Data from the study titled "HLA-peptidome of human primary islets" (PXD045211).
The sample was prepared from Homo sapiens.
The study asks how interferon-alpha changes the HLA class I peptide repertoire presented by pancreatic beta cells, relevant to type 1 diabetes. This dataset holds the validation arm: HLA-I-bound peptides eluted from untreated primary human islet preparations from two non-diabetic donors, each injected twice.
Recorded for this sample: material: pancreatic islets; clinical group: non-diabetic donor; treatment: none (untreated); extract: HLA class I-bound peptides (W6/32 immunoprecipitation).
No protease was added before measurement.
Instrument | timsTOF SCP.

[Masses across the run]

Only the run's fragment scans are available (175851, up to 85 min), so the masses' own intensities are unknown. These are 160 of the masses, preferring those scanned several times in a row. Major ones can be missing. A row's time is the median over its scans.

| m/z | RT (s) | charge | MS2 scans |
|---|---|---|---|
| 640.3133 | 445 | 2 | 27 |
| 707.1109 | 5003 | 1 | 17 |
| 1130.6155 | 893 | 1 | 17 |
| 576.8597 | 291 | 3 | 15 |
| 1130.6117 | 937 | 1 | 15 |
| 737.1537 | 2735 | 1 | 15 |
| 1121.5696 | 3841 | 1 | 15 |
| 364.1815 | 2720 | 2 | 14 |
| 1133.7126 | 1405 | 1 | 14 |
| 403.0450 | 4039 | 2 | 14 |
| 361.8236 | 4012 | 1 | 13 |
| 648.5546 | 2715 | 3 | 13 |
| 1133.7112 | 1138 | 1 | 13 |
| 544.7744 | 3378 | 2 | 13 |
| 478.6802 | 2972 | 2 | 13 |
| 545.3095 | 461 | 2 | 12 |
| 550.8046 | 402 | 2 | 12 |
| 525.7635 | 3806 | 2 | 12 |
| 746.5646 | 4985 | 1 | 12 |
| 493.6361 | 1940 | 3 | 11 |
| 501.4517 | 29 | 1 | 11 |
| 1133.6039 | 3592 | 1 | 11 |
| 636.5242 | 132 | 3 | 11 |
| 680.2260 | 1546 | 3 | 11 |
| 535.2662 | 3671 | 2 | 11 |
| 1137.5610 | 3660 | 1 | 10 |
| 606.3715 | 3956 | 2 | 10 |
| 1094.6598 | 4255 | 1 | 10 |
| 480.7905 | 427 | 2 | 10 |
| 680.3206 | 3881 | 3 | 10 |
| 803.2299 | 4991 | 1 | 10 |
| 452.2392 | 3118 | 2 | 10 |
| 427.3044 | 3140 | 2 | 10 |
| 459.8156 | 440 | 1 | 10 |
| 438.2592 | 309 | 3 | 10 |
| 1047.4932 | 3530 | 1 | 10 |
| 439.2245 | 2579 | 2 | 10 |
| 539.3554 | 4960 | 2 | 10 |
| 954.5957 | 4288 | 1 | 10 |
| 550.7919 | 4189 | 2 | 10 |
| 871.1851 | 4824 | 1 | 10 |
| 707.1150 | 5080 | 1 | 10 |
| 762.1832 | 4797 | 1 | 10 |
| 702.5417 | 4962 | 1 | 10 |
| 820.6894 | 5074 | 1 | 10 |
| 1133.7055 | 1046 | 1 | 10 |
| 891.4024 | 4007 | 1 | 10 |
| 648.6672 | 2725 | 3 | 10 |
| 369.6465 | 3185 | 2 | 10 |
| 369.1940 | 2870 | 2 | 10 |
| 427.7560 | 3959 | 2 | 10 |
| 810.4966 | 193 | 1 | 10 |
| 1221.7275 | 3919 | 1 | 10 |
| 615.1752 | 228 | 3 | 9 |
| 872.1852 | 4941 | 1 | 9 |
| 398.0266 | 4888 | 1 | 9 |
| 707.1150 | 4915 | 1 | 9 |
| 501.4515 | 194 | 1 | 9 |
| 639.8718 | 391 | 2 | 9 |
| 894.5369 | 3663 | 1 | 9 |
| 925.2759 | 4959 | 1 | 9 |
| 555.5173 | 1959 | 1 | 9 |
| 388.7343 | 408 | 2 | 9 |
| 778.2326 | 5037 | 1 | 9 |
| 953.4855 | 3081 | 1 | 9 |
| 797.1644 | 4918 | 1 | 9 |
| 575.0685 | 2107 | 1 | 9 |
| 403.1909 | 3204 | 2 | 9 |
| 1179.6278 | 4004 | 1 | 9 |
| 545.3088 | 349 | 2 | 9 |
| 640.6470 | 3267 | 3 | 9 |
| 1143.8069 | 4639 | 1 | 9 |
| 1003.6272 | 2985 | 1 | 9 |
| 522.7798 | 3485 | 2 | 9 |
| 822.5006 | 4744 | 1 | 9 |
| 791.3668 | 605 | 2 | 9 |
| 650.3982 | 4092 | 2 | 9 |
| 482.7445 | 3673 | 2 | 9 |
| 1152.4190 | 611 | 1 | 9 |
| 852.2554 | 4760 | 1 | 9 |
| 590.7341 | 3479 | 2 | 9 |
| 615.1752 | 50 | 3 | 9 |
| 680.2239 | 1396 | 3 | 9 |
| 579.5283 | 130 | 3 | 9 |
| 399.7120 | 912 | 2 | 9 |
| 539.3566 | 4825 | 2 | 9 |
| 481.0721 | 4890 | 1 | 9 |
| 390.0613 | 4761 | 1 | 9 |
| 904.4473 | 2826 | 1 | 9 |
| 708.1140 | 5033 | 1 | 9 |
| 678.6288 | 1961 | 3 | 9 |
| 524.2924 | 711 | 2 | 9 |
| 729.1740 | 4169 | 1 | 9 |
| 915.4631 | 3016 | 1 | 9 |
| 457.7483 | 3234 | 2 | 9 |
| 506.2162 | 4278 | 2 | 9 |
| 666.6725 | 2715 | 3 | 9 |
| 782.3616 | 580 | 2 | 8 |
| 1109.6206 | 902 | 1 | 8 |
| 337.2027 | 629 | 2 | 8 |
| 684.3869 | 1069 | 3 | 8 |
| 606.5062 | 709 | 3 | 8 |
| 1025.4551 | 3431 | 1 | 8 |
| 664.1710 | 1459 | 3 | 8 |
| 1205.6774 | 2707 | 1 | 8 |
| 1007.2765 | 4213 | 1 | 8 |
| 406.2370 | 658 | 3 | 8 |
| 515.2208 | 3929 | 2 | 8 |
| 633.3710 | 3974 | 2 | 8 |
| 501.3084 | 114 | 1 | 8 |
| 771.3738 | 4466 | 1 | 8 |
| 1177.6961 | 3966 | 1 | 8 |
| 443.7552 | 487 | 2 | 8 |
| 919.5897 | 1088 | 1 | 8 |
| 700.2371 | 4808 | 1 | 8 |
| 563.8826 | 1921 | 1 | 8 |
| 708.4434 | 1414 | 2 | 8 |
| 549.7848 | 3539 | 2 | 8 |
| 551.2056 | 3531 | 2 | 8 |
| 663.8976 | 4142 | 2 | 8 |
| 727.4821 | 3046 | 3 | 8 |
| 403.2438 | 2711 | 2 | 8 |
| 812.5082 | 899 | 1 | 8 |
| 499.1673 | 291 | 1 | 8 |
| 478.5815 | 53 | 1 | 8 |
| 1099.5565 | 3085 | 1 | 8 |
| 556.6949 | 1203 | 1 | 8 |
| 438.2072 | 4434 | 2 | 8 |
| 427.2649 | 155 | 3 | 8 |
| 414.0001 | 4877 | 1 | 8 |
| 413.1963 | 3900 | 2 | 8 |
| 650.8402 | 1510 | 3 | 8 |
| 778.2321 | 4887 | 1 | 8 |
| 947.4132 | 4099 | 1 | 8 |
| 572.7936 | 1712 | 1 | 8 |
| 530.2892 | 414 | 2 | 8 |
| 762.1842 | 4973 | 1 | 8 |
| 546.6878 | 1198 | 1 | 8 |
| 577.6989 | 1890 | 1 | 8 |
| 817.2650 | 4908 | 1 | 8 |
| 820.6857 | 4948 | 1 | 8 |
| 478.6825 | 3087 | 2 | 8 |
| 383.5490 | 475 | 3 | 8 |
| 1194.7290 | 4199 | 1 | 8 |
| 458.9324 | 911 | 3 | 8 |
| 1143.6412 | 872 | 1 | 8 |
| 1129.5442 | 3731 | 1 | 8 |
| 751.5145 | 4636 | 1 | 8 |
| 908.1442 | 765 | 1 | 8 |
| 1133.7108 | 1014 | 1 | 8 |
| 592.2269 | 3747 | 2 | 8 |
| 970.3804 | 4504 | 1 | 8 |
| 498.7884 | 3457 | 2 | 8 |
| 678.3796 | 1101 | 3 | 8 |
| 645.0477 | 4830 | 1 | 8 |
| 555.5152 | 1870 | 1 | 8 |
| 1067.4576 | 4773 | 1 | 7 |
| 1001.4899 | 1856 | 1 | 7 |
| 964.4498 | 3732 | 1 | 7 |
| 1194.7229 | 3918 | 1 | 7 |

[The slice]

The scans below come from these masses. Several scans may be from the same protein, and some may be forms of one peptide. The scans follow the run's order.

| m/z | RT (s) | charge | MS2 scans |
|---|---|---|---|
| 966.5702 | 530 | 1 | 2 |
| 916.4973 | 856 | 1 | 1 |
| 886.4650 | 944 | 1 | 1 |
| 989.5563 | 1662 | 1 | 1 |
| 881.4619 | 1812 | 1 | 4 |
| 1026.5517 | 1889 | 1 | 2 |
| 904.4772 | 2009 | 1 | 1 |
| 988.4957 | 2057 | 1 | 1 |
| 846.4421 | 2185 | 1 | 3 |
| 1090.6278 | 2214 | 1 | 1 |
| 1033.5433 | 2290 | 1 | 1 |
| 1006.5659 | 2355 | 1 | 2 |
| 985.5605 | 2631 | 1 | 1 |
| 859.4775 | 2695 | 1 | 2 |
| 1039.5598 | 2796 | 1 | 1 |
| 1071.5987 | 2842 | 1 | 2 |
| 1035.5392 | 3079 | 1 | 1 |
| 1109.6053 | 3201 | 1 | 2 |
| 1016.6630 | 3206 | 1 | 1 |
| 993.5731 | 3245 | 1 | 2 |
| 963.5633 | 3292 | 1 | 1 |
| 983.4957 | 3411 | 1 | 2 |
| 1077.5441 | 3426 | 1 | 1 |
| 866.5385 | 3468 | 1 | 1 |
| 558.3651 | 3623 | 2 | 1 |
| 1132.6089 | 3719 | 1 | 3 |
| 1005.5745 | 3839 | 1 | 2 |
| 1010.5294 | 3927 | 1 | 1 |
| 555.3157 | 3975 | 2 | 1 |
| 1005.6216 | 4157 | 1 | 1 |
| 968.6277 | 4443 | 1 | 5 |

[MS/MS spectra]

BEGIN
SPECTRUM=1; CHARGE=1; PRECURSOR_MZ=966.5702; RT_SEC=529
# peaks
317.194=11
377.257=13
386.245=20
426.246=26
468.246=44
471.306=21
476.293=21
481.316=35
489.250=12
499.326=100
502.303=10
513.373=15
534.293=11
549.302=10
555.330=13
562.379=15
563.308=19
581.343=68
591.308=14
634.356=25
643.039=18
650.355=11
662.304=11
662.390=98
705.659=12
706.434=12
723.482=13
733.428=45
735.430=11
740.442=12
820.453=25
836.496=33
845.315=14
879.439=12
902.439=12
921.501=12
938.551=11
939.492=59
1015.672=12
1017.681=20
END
ID: AVSKLYASK
Match probability: 99%
Source protein: Charged multivesicular body protein 3 (CHMP3, Q9Y3E7)
What each peak is: b4 at 386.245, y4 at 468.246, internal-KLYA at 476.293, b5-18 at 481.316, b5 at 499.326, b6 at 662.390, b7 at 733.428, b8 at 820.453

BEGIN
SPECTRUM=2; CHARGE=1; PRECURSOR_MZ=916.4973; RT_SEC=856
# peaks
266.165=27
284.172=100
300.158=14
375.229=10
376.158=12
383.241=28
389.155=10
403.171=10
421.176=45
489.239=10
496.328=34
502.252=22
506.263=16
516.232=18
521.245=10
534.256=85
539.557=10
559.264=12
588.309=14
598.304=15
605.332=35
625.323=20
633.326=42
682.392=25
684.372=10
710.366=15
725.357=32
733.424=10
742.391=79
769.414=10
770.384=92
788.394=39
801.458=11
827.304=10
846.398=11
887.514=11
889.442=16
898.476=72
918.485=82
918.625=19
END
ID: SFGELVHK
Match probability: 99%
Source protein: Mitogen-activated protein kinase kinase kinase kinase 4 (MAP4K4, O95819)
What each peak is: y2-18 at 266.165, y2 at 284.172, internal-GEL at 300.158, y3 at 383.241, b4 at 421.176, y4 at 496.328, a5 at 506.263, b5 at 534.256, a6 at 605.332, b6 at 633.326, y6 at 682.392, a7 at 742.391, b7 at 770.384, prec-18 at 898.476

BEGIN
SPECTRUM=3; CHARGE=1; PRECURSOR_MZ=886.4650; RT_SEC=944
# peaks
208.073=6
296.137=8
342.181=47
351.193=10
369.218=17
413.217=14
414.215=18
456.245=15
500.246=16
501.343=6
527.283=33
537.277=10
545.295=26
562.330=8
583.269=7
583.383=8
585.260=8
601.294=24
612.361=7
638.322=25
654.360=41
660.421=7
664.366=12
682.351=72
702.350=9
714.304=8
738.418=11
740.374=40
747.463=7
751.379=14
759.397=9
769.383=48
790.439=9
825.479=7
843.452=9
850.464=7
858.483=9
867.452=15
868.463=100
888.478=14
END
ID: ALTTSAHSV
Match probability: 99%
Source protein: Homeodomain-interacting protein kinase 3 (HIPK3, Q9H422)
What each peak is: internal-SAH at 296.137, y3 at 342.181, b4-18 at 369.218, y4 at 413.217, b5-18 at 456.245, y5 at 500.246, b6-18 at 527.283, b6 at 545.295, y6 at 601.294, a7 at 654.360, b7 at 682.351, y7 at 702.350, b8-18 at 751.379, b8 at 769.383, prec-18 at 868.463

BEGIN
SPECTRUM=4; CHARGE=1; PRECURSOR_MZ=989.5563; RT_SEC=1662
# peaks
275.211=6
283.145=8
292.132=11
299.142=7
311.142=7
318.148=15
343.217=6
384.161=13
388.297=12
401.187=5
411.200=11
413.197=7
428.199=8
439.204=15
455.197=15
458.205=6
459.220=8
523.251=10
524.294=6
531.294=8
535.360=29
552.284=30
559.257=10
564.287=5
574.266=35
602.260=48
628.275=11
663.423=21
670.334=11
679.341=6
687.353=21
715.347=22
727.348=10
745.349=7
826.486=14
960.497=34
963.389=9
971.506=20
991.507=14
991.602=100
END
ID: YYGAFIKK
Match probability: 99%
Source protein: Mitogen-activated protein kinase kinase kinase kinase 4 (MAP4K4, O95819) (or a close relative)
What each peak is: y2 at 275.211, internal-YGA at 292.132, a2 at 299.142, b3 at 384.161, y3 at 388.297, internal-YGAF at 439.204, b4 at 455.197, y4 at 535.360, a5 at 574.266, b5 at 602.260, y6 at 663.423, a6 at 687.353, b6 at 715.347, y7 at 826.486

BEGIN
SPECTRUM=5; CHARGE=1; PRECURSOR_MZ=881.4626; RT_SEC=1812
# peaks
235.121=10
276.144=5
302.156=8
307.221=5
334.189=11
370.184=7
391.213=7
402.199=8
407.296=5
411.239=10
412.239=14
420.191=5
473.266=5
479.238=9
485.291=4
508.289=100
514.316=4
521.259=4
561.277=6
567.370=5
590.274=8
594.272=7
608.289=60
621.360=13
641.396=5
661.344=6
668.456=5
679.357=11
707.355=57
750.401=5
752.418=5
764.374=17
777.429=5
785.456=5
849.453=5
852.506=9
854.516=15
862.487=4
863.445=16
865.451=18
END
ID: EMLPHVGV
Match probability: 99%
Source protein: DNA-directed RNA polymerase II subunit RPB2 (POLR2B, P30876)
What each peak is: internal-PH at 235.121, internal-PHV at 334.189, internal-PHVG at 391.213, y4 at 411.239, internal-MLPH at 479.238, y5 at 508.289, b5-18 at 590.274, b5 at 608.289, y6 at 621.360, a6 at 679.357, b6 at 707.355, y7 at 752.418, b7 at 764.374, prec-18 at 863.445

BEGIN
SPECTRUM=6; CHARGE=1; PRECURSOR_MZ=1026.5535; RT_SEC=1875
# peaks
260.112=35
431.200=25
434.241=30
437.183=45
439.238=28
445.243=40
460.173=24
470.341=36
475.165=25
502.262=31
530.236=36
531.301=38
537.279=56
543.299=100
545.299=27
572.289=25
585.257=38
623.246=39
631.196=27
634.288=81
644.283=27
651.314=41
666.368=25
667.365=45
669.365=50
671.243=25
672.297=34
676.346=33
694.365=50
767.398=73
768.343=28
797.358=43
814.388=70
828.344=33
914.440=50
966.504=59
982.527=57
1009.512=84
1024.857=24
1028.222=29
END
ID: VLYNGFTGR
Match probability: 99%
Source protein: DNA-directed RNA polymerase II subunit RPB2 (POLR2B, P30876)
What each peak is: y5 at 537.279, y6-17 at 634.288, y6 at 651.314, a6 at 666.368, b6-18 at 676.346, b6 at 694.365, y7-17 at 797.358, y7 at 814.388, prec-17 at 1009.512

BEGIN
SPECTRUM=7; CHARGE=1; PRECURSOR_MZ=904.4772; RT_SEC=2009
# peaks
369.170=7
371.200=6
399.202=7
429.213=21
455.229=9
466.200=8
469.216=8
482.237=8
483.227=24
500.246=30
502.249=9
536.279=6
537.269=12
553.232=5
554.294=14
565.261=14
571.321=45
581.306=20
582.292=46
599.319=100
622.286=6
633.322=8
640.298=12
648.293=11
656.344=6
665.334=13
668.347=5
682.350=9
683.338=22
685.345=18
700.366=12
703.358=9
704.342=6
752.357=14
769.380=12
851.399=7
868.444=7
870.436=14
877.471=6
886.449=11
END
ID: SLANNVTSV
Match probability: 99%
Source protein: Discoidin, CUB and LCCL domain-containing protein 2 (DCBLD2, Q96PD2)
What each peak is: b4-17 at 369.170, internal-ANNV at 399.202, internal-NNVT at 429.213, b5-18 at 482.237, b5-17 at 483.227, b5 at 500.246, y5-17 at 502.249, a6 at 571.321, b6-18 at 581.306, b6-17 at 582.292, b6 at 599.319, y6 at 633.322, b7-18 at 682.350, b7-17 at 683.338, b7 at 700.366, b8-18 at 769.380, prec-18 at 886.449

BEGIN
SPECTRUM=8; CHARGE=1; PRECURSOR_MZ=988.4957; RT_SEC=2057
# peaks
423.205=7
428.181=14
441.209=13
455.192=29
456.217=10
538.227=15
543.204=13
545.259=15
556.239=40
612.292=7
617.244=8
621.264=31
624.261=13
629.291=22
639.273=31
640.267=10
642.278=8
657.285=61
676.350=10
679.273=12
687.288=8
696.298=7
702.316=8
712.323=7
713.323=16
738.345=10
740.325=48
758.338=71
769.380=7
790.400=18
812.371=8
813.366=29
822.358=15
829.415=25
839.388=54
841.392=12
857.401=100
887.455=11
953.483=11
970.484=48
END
ID: TPNAGDTTVL
Match probability: 99%
Source protein: Methionine aminopeptidase 2 (METAP2, P50579)
What each peak is: b5-18 at 423.205, b5 at 441.209, internal-PNAGD at 455.192, b6-18 at 538.227, b6 at 556.239, a7 at 629.291, b7-18 at 639.273, b7-17 at 640.267, b7 at 657.285, y7 at 676.350, b8-18 at 740.325, b8 at 758.338, y8 at 790.400, a9 at 829.415, b9-18 at 839.388, b9 at 857.401, y9 at 887.455, prec-18 at 970.484

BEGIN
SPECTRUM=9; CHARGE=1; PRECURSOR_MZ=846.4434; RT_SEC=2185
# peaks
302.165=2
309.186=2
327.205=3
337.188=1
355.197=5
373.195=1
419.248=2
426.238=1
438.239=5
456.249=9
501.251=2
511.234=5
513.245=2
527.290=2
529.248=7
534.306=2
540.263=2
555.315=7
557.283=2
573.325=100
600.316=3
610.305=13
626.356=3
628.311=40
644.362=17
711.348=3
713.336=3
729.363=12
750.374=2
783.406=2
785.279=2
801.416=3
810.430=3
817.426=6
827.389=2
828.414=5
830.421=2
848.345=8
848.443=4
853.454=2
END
ID: AMAPGTVTV
Match probability: 99%
Source protein: Zinc finger protein ZFAT (ZFAT, Q9P243)
What each peak is: internal-PGTV at 355.197, y4 at 419.248, internal-PGTVT at 456.249, a6 at 501.251, b6-18 at 511.234, b6 at 529.248, y6-18 at 555.315, y6 at 573.325, a7 at 600.316, b7-18 at 610.305, y7-18 at 626.356, b7 at 628.311, y7 at 644.362, b8-18 at 711.348, b8 at 729.363, prec-18 at 828.414

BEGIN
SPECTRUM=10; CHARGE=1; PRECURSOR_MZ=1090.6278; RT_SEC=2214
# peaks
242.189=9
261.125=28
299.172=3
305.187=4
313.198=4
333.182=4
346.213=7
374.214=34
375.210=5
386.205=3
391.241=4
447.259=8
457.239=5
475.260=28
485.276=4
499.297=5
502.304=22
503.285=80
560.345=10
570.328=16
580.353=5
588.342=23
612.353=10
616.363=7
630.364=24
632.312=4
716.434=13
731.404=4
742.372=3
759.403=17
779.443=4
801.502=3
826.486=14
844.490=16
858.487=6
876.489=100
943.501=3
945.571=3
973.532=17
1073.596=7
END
ID: TLPYIKQEV
Match probability: 99%
Source protein: DNA-directed RNA polymerase II subunit RPB2 (POLR2B, P30876)
What each peak is: internal-IK at 242.189, internal-PY at 261.125, internal-LPY at 374.214, internal-KQE at 386.205, a4 at 447.259, b4-18 at 457.239, b4 at 475.260, y4-18 at 485.276, internal-IKQE at 499.297, internal-PYIK at 502.304, y4 at 503.285, a5 at 560.345, b5-18 at 570.328, b5 at 588.342, y5 at 616.363, internal-PYIKQ at 630.364, b6 at 716.434, internal-PYIKQE at 759.403, y6 at 779.443, b7-18 at 826.486, b7 at 844.490, y7-18 at 858.487, y7 at 876.489, b8 at 973.532, prec-17 at 1073.596

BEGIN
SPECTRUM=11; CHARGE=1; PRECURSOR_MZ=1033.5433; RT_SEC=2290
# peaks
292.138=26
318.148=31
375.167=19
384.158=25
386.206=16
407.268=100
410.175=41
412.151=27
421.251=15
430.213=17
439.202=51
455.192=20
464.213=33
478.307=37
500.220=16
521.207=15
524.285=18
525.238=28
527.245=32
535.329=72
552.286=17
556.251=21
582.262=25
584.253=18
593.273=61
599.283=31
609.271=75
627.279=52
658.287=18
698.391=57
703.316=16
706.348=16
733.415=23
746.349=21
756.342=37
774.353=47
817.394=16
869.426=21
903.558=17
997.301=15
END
ID: ATYYGAFIK
Match probability: 99%
Source protein: Mitogen-activated protein kinase kinase kinase kinase 4 (MAP4K4, O95819) (or a close relative)
What each peak is: internal-YYG at 384.158, y3 at 407.268, internal-YGAF at 439.202, internal-YYGA at 455.192, y4 at 478.307, y5 at 535.329, b5 at 556.251, a6 at 599.283, b6-18 at 609.271, b6 at 627.279, y6 at 698.391, a7 at 746.349, b7-18 at 756.342, b7 at 774.353, b8-18 at 869.426

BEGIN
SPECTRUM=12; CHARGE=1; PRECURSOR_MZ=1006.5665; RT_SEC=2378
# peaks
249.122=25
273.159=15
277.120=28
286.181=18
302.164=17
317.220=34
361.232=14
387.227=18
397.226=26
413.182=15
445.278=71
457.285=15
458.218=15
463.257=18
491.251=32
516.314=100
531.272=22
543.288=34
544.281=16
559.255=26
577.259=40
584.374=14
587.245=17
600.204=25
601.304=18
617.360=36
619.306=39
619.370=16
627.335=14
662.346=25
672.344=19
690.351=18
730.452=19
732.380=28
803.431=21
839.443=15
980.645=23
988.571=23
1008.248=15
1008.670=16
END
ID: FEITAGALGK
Match probability: 99%
Source protein: Charged multivesicular body protein 3 (CHMP3, Q9Y3E7)
What each peak is: a2 at 249.122, b2 at 277.120, internal-ITA at 286.181, y3 at 317.220, y5 at 445.278, a4 at 463.257, b4 at 491.251, y6 at 516.314, b5-18 at 544.281, b6-18 at 601.304, y7 at 617.360, b6 at 619.306, a7 at 662.346, b7-18 at 672.344, b7 at 690.351, y8 at 730.452, b8 at 803.431

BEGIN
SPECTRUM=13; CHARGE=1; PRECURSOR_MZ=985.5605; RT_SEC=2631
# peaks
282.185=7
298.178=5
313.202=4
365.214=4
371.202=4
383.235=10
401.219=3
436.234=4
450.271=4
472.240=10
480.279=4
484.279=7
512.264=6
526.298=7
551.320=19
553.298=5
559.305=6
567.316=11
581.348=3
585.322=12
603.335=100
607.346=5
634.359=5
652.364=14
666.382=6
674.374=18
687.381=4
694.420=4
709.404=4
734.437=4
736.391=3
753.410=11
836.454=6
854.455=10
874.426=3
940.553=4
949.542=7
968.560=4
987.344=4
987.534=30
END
ID: TPLAPATTTL
Match probability: 99%
Source protein: Homeodomain-interacting protein kinase 3 (HIPK3, Q9H422)
What each peak is: internal-PLA at 282.185, b4 at 383.235, internal-PLAPA at 450.271, internal-PATTT at 472.240, b5 at 480.279, b6 at 551.320, y6-18 at 585.322, y6 at 603.335, b7-18 at 634.359, b7 at 652.364, y7 at 674.374, b8 at 753.410, b9-18 at 836.454, b9 at 854.455

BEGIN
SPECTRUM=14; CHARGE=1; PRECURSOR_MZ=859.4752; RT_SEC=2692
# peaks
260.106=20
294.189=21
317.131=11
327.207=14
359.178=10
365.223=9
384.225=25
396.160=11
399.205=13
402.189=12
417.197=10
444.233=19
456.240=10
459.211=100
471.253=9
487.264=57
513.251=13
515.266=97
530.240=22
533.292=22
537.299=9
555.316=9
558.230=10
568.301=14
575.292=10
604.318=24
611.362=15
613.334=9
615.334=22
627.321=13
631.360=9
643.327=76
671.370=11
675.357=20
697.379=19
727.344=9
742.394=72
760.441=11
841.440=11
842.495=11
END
ID: ALAAGMQVV
Match probability: 99%
Source protein: Pseudouridine-5'-phosphatase (PUDP, Q08623)
What each peak is: internal-MQ at 260.106, internal-GMQ at 317.131, b4 at 327.207, internal-MQV at 359.178, b5 at 384.225, b6 at 515.266, y5 at 533.292, y6 at 604.318, a7 at 615.334, b7 at 643.327, y7 at 675.357, b8 at 742.394

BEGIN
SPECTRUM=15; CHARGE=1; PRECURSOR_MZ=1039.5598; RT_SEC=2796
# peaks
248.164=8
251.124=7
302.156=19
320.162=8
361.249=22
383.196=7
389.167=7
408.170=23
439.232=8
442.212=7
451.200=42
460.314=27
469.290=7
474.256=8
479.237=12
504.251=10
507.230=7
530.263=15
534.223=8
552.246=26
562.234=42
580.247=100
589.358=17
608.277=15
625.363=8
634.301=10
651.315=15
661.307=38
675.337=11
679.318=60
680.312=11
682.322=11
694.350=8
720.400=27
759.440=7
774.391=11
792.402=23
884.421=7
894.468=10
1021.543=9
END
ID: ATFMEVLTK
Match probability: 99%
Source protein: Neurofibromin (NF1, P21359)
What each peak is: y2 at 248.164, b3 at 320.162, y3 at 361.249, b4 at 451.200, y4 at 460.314, internal-FMEV at 507.230, a5 at 552.246, b5-18 at 562.234, b5 at 580.247, y5 at 589.358, a6 at 651.315, b6-18 at 661.307, b6 at 679.318, b6 13C at 680.312, y6 at 720.400, b7-18 at 774.391, b7 at 792.402, prec-18 at 1021.543

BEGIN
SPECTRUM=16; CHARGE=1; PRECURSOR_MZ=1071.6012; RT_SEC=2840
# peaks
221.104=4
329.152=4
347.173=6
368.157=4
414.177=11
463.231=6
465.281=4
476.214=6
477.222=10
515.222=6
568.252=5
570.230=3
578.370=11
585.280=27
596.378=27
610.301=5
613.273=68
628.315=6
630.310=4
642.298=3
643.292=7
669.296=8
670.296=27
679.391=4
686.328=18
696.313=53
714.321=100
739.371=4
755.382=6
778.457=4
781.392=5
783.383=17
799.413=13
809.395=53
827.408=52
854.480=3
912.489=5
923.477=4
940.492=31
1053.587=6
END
ID: AQFEHTILL
Match probability: 99%
Source protein: Methionine aminopeptidase 2 (METAP2, P50579)
What each peak is: b3 at 347.173, internal-EHT at 368.157, internal-FEH at 414.177, internal-HTIL at 465.281, b4 at 476.214, internal-FEHT at 515.222, y5-18 at 578.370, a5 at 585.280, y5 at 596.378, b5 at 613.273, a6 at 686.328, b6-18 at 696.313, b6 at 714.321, a7 at 799.413, b7-18 at 809.395, b7 at 827.408, y7-18 at 854.480, a8 at 912.489, b8 at 940.492, prec-18 at 1053.587

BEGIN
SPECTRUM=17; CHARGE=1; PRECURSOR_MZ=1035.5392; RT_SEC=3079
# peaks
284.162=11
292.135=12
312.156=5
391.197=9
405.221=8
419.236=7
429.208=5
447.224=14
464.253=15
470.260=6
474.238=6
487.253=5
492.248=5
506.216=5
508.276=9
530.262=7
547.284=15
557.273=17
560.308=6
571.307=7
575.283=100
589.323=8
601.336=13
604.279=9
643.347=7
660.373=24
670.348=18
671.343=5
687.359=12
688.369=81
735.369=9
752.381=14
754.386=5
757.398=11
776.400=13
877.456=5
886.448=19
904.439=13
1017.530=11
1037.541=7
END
ID: SPVYQISEL
Match probability: 99%
Source protein: Protein BTG3 (BTG3, Q14201)
What each peak is: b3 at 284.162, internal-VYQ at 391.197, a4 at 419.236, b4-18 at 429.208, b4 at 447.224, internal-YQIS at 492.248, a5 at 547.284, b5-18 at 557.273, y5-18 at 571.307, b5 at 575.283, y5 at 589.323, internal-PVYQI at 601.336, a6 at 660.373, b6-18 at 670.348, b6-17 at 671.343, b6 at 688.369, y6-17 at 735.369, y6 at 752.381, b7-18 at 757.398, b8-18 at 886.448, b8 at 904.439, prec-18 at 1017.530

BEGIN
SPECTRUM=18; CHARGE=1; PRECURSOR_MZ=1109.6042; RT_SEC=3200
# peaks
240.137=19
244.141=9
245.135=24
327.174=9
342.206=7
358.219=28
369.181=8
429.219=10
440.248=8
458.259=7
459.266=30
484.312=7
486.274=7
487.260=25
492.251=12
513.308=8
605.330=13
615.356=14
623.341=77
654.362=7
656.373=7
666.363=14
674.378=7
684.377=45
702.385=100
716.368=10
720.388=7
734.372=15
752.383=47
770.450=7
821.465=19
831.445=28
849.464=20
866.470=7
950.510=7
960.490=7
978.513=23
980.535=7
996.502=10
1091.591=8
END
ID: MLLEKSFEL
Match probability: 99%
Source protein: Unconventional myosin-Vc (MYO5C, Q9NQX4)
What each peak is: b2 at 245.135, b3 at 358.219, internal-LEKS at 458.259, a4 at 459.266, internal-LLEK at 484.312, b4 at 487.260, internal-EKSF at 492.251, y5-18 at 605.330, b5 at 615.356, y5 at 623.341, b6-18 at 684.377, b6 at 702.385, y6-18 at 734.372, y6 at 752.383, a7 at 821.465, b7-18 at 831.445, b7 at 849.464, a8 at 950.510, b8-18 at 960.490, b8 at 978.513, prec-18 at 1091.591

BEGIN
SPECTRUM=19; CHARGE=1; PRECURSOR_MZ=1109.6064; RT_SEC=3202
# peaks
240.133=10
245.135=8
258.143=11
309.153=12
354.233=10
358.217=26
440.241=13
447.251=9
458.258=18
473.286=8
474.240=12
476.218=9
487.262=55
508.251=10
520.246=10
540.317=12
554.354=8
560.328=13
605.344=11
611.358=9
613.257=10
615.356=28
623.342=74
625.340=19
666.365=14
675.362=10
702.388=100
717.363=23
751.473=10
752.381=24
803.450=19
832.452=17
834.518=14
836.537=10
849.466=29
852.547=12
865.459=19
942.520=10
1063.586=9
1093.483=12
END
The same precursor as scan 18 and at about the same time. Shared peaks include scan 18's b2, b3, b4, b5, b6, b7, y5 and y6.
ID: MLLEKSFEL
Match probability: 99%
Source protein: Unconventional myosin-Vc (MYO5C, Q9NQX4)
What each peak is: internal-EK-18 at 240.133, b2 at 245.135, internal-EK at 258.143, b3 at 358.217, internal-LEKS at 458.258, b4 at 487.262, y5-18 at 605.344, b5 at 615.356, y5 at 623.342, b6 at 702.388, y6 at 752.381, b7 at 849.466, y7 at 865.459

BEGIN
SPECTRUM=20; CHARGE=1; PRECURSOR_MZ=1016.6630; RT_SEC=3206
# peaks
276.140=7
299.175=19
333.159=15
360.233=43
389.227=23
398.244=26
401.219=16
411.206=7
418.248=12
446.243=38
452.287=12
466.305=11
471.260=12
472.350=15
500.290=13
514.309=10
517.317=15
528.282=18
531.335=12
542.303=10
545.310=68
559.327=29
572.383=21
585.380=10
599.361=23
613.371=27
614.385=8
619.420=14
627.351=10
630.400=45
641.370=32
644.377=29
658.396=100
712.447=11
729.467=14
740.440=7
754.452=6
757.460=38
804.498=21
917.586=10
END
ID: VLGQFLVLK
Match probability: 99%
Source protein: Barrier-to-autointegration factor (BANF1, O75531)
What each peak is: internal-QF at 276.140, internal-LGQ at 299.175, internal-GQF at 333.159, internal-FLV at 360.233, b4 at 398.244, internal-LGQF at 446.243, y4 at 472.350, a5 at 517.317, b5-17 at 528.282, b5 at 545.310, y5 at 619.420, a6 at 630.400, b6-17 at 641.370, b6 at 658.396, a7 at 729.467, b7-17 at 740.440, b7 at 757.460, y7 at 804.498, y8 at 917.586

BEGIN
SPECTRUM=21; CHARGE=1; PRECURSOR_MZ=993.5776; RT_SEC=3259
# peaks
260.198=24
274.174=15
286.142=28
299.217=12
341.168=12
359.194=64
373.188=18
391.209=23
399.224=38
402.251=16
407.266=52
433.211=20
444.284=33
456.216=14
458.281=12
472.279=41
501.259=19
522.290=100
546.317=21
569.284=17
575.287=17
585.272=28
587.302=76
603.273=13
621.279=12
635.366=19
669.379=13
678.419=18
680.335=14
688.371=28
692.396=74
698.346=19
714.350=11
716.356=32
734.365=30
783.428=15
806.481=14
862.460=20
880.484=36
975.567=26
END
ID: STIGIDFKI
Match probability: 99%
Source protein: Ras-related protein Rab-8A (RAB8A, P61006) (or a close relative)
What each peak is: y2 at 260.198, a3 at 274.174, internal-GID at 286.142, b4 at 359.194, internal-IGID at 399.224, y3 at 407.266, internal-GIDF at 433.211, a5 at 444.284, b5 at 472.279, y4 at 522.290, b6-18 at 569.284, b6 at 587.302, y5 at 635.366, y6 at 692.396, b7-18 at 716.356, b7 at 734.365, b8 at 862.460, prec-18 at 975.567

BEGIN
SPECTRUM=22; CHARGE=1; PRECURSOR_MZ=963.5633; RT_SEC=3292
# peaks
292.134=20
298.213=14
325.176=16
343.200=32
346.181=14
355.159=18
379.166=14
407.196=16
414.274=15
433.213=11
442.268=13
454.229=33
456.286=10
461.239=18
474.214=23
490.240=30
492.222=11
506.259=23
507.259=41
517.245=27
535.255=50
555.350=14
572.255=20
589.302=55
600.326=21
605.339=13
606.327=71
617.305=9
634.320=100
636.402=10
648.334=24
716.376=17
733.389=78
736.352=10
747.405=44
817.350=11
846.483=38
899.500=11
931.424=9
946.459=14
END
ID: YQSGVVVLV
Match probability: 99%
Source protein: Succinate dehydrogenase cytochrome b560 subunit, mitochondrial (SDHC, Q99643)
What each peak is: b2 at 292.134, internal-VVV at 298.213, internal-SGVV at 343.200, b3 at 379.166, a5 at 507.259, b5-18 at 517.245, b5 at 535.255, a6 at 606.327, b6-17 at 617.305, b6 at 634.320, b7-17 at 716.376, b7 at 733.389, b8 at 846.483

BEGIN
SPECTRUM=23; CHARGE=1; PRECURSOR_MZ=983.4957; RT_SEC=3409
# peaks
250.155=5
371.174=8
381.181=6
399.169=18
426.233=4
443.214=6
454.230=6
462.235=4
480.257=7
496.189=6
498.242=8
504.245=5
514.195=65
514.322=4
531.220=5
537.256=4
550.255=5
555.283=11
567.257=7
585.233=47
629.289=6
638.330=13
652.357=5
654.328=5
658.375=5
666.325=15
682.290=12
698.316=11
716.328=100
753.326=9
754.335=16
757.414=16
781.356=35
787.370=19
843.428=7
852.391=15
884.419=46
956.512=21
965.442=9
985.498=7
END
ID: VPAPDWDAL
Match probability: 99%
Source protein: Transmembrane and death domain protein 1 (TMDD1, P0DPE3)
What each peak is: internal-PAPD at 381.181, internal-PDW at 399.169, b5-18 at 462.235, y4 at 504.245, internal-PDWD at 514.195, internal-PAPDW at 567.257, internal-PDWDA at 585.233, a6 at 638.330, b6 at 666.325, internal-PAPDWD at 682.290, y6-18 at 698.316, y6 at 716.328, b7 at 781.356, y7 at 787.370, b8 at 852.391, y8 at 884.419

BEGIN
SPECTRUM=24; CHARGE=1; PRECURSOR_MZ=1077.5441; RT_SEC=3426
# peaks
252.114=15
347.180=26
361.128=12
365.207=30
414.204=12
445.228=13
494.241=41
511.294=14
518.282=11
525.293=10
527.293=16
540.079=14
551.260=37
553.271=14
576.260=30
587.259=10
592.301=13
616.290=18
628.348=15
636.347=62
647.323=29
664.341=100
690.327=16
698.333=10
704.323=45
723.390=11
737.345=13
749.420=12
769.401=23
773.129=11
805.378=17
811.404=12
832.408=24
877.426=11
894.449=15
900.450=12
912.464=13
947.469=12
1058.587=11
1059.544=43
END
ID: HNIEGIFTF
Match probability: 99%
Source protein: Aryl hydrocarbon receptor nuclear translocator (ARNT, P27540)
What each peak is: b2 at 252.114, b3 at 365.207, y3 at 414.204, b4 at 494.241, y4 at 527.293, b5 at 551.260, a6 at 636.347, b6-17 at 647.323, b6 at 664.341, b7 at 811.404, b8-18 at 894.449, b8 at 912.464, prec-18 at 1059.544

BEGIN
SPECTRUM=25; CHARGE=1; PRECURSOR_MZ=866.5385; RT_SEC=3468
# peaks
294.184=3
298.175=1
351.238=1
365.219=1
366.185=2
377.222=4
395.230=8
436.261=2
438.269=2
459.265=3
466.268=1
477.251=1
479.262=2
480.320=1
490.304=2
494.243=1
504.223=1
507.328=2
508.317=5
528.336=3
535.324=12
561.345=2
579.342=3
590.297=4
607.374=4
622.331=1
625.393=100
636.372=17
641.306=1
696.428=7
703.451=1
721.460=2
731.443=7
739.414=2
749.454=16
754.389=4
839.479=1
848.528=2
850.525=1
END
ID: GLAPPVTIV
Match probability: 99%
Source protein: Aryl hydrocarbon receptor nuclear translocator (ARNT, P27540)
What each peak is: internal-PPV at 294.184, internal-PVT at 298.175, internal-APPV at 365.219, internal-PPVT at 395.230, b5 at 436.261, a6 at 507.328, internal-PPVTI at 508.317, y5 at 528.336, b6 at 535.324, y6-18 at 607.374, y6 at 625.393, b7 at 636.372, y7 at 696.428, a8 at 721.460, b8-18 at 731.443, b8 at 749.454, prec-18 at 848.528

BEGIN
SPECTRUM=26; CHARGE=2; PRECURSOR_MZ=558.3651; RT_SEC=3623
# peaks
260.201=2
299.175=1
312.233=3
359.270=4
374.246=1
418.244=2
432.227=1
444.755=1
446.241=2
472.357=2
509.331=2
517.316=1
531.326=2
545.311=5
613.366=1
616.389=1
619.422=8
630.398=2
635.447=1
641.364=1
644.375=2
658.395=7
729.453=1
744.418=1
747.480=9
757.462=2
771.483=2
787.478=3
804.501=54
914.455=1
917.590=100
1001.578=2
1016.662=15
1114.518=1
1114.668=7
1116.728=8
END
Relative to scan 20, this peptide measures about 99.06 Da heavier. The peaks in common include scan 20's y4, y5, y7 and y8. Shifted by that mass: that scan's b5 to 644.375 (b6 here), b6 to 757.462 (b7 here).
ID: VVLGQFLVLK
Match probability: 99%
Source protein: Barrier-to-autointegration factor (BANF1, O75531)
What each peak is: y2 at 260.201, internal-LGQ at 299.175, b3 at 312.233, y3 at 359.270, y6^2+ at 374.246, internal-LGQF at 446.241, y4 at 472.357, a6 at 616.389, y5 at 619.422, b6 at 644.375, y6 at 747.480, b7 at 757.462, y7-17 at 787.478, y7 at 804.501, y8 at 917.590, y9 at 1016.662

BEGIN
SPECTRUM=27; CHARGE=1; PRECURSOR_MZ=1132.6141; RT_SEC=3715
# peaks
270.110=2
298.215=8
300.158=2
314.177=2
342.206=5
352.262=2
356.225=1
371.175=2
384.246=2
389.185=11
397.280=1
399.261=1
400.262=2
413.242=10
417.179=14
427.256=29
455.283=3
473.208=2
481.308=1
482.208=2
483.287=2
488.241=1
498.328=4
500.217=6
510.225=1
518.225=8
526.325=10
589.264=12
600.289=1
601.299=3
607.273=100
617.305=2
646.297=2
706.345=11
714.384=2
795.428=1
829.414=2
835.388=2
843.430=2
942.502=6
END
ID: ALIEVPDGFTA
Match probability: 90%
Source protein: Aminopeptidase B (RNPEP, Q9H4A4)
What each peak is: internal-PDG at 270.110, b3 at 298.215, internal-IEV at 342.206, internal-LIE at 356.225, a4 at 399.261, internal-PDGF at 417.179, b4 at 427.256, internal-LIEV at 455.283, a5 at 498.328, y5 at 510.225, internal-PDGFT at 518.225, b5 at 526.325, y6-18 at 589.264, y6 at 607.273, y7 at 706.345, b8 at 795.428, y8 at 835.388, b9 at 942.502

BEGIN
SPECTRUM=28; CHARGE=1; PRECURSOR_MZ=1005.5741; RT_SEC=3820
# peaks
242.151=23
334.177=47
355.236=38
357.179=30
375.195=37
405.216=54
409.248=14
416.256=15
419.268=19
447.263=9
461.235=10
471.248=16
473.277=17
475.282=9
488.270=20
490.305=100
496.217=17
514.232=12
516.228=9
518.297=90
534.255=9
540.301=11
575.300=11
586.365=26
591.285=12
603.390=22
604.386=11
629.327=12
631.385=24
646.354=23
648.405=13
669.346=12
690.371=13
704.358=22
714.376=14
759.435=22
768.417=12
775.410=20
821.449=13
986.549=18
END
ID: ALGYLLGAID
Match probability: 55%
Also possible: ALLGYLQEV (25%); YQLLLQEV (5%)
More than one sequence is compatible with the scan.
What each peak is (first sequence): b3 at 242.151, internal-LGY at 334.177, internal-LLGA at 355.236, y4-18 at 357.179, y4 at 375.195, b4 at 405.216, internal-LGYL at 447.263, y5 at 488.270, a5 at 490.305, b5 at 518.297, a6 at 603.390, a6 13C at 604.386, b6 at 631.385, b8 at 759.435, y8 at 821.449

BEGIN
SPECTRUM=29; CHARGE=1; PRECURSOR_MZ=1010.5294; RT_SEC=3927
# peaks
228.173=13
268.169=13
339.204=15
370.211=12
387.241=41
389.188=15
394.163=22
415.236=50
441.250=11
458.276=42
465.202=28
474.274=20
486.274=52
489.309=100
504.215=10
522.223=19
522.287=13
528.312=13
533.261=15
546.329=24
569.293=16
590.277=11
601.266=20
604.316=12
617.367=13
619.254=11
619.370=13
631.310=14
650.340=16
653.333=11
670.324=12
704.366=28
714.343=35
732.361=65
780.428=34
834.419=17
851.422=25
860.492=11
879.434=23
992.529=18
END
ID: TEYAGPLFI
Match probability: 99%
Source protein: Very-long-chain enoyl-CoA reductase (TECR, Q9NZ01)
What each peak is: internal-GPL at 268.169, internal-AGPL at 339.204, internal-YAGP at 389.188, b3 at 394.163, internal-GPLF at 415.236, b4 at 465.202, y4 at 489.309, b5-18 at 504.215, b5 at 522.223, y5 at 546.329, b6-18 at 601.266, y6 at 617.367, a7 at 704.366, b7-18 at 714.343, b7 at 732.361, y7 at 780.428, a8 at 851.422, b8 at 879.434, prec-18 at 992.529

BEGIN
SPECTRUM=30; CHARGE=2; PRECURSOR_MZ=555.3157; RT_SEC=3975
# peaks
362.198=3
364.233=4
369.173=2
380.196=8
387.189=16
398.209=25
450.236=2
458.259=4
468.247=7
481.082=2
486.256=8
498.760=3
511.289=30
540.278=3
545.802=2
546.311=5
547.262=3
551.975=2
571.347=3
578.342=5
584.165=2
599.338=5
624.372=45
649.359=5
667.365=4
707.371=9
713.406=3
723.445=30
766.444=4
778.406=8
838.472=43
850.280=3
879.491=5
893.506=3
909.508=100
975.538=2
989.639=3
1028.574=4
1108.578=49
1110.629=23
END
ID: SLADVIIHEI
Match probability: 99%
Source protein: Aminopeptidase B (RNPEP, Q9H4A4)
What each peak is: internal-IIH at 364.233, b4-18 at 369.173, y3-18 at 380.196, b4 at 387.189, y3 at 398.209, a5 at 458.259, b5-18 at 468.247, b5 at 486.256, y4 at 511.289, prec-18^2+ at 546.311, a6 at 571.347, b6 at 599.338, y5 at 624.372, y6 at 723.445, y7 at 838.472, y8 at 909.508

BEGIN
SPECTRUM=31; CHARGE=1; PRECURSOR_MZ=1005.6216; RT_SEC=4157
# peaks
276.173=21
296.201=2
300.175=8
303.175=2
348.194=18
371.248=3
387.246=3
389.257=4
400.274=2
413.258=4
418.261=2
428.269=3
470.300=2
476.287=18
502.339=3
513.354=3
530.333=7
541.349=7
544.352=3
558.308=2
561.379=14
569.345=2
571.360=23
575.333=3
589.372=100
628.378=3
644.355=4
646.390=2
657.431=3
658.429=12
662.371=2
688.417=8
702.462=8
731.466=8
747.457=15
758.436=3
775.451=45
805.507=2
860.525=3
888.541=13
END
ID: SLFKIWLV
Match probability: 99%
Source protein: Kelch domain-containing protein 10 (KLHDC10, Q6PID8)
What each peak is: internal-FK at 276.173, internal-IW at 300.175, b3 at 348.194, internal-LFK at 389.257, internal-IWL at 413.258, internal-KIW at 428.269, b4 at 476.287, internal-LFKI at 502.339, y4 at 530.333, internal-KIWL at 541.349, a5 at 561.379, b5-18 at 571.360, internal-FKIW at 575.333, b5 at 589.372, y5 at 658.429, a6 at 747.457, b6 at 775.451, y6 at 805.507, b7 at 888.541

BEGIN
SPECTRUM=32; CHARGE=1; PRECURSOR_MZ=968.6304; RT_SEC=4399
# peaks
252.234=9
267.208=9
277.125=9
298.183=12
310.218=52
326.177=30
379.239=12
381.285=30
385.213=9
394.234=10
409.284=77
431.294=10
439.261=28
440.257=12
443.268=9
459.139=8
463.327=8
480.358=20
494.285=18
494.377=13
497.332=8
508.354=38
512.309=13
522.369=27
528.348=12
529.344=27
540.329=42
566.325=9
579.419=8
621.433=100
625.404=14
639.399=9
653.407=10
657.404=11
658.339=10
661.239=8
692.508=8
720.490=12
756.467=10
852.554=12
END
ID: VLVPVLVMV
Match probability: 45%
Also possible: VIPVLVVMV (35%); VVIPVLVVM (15%)
More than one sequence is compatible with the scan.
Source protein: Discoidin, CUB and LCCL domain-containing protein 2 (DCBLD2, Q96PD2), if the peptide is right
What each peak is (first sequence): internal-LVP at 310.218, a4 at 381.285, b4 at 409.284, y4-18 at 443.268, a5 at 480.358, b5 at 508.354, internal-PVLVM at 540.329, b6 at 621.433, y6 at 657.404, a7 at 692.508, b7 at 720.490, y7 at 756.467

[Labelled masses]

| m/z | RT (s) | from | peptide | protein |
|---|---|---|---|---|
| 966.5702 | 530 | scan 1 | AVSKLYASK | CHMP3 |
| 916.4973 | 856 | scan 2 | SFGELVHK | MAP4K4 |
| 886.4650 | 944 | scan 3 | ALTTSAHSV | HIPK3 |
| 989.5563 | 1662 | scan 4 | YYGAFIKK | MAP4K4 (or a close relative) |
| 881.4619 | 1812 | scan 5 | EMLPHVGV | POLR2B |
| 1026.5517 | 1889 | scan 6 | VLYNGFTGR | POLR2B |
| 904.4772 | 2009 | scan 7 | SLANNVTSV | DCBLD2 |
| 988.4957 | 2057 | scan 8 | TPNAGDTTVL | METAP2 |
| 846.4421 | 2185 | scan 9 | AMAPGTVTV | ZFAT |
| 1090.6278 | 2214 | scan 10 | TLPYIKQEV | POLR2B |
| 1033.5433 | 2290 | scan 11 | ATYYGAFIK | MAP4K4 (or a close relative) |
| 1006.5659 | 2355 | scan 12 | FEITAGALGK | CHMP3 |
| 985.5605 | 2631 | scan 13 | TPLAPATTTL | HIPK3 |
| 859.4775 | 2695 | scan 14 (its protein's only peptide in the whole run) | ALAAGMQVV | PUDP (rests on one peptide) |
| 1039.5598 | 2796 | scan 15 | ATFMEVLTK | NF1 |
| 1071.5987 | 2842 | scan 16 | AQFEHTILL | METAP2 |
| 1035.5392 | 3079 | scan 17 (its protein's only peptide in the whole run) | SPVYQISEL | BTG3 (rests on one peptide) |
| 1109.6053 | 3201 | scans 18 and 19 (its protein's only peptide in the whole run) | MLLEKSFEL | MYO5C (rests on one peptide) |
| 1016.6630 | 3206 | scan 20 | VLGQFLVLK | BANF1 |
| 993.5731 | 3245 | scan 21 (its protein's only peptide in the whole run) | STIGIDFKI | RAB8A (or a close relative) (rests on one peptide) |
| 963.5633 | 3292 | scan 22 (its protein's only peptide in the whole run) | YQSGVVVLV | SDHC (rests on one peptide) |
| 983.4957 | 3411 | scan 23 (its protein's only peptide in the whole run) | VPAPDWDAL | TMDD1 (rests on one peptide) |
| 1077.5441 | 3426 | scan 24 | HNIEGIFTF | ARNT |
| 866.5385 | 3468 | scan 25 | GLAPPVTIV | ARNT |
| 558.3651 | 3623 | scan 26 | VVLGQFLVLK | BANF1 |
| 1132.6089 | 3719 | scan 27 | ALIEVPDGFTA | RNPEP |
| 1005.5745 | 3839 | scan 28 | ALGYLLGAID (uncertain) | - |
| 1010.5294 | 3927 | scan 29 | TEYAGPLFI | TECR |
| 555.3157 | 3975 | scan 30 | SLADVIIHEI | RNPEP |
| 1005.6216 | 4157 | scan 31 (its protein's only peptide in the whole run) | SLFKIWLV | KLHDC10 (rests on one peptide) |
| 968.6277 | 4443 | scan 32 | VLVPVLVMV (only a guess) | DCBLD2, if the peptide is right |

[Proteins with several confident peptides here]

- Scans 1 and 12: 2 peptides of Charged multivesicular body protein 3 (CHMP3, Q9Y3E7). These scans cover residues 73-81 and 170-179 of its 222 residues.
- Scans 2, 4 and 11: 3 peptides of Mitogen-activated protein kinase kinase kinase kinase 4 (MAP4K4, O95819). These scans cover residues 83-92 and 1063-1070 of its 1239 residues. 2 of the peptides could also come from a close relative.
- Scans 3 and 13: 2 peptides of Homeodomain-interacting protein kinase 3 (HIPK3, Q9H422). These scans cover residues 592-600 and 691-700 of its 1215 residues.
- Scans 5, 6 and 10: 3 peptides of DNA-directed RNA polymerase II subunit RPB2 (POLR2B, P30876). These scans cover residues 259-267, 346-353 and 1027-1035 of its 1174 residues.
- Scans 8 and 16: 2 peptides of Methionine aminopeptidase 2 (METAP2, P50579). These scans cover residues 233-242 and 456-464 of its 478 residues.
- Scans 20 and 26: 2 peptides of Barrier-to-autointegration factor (BANF1, O75531). These scans cover residues 44-53 of its 89 residues.
- Scans 24 and 25: 2 peptides of Aryl hydrocarbon receptor nuclear translocator (ARNT, P27540). These scans cover residues 367-375 and 604-612 of its 789 residues.
- Scans 27 and 30: 2 peptides of Aminopeptidase B (RNPEP, Q9H4A4). These scans cover residues 193-203 and 318-327 of its 650 residues.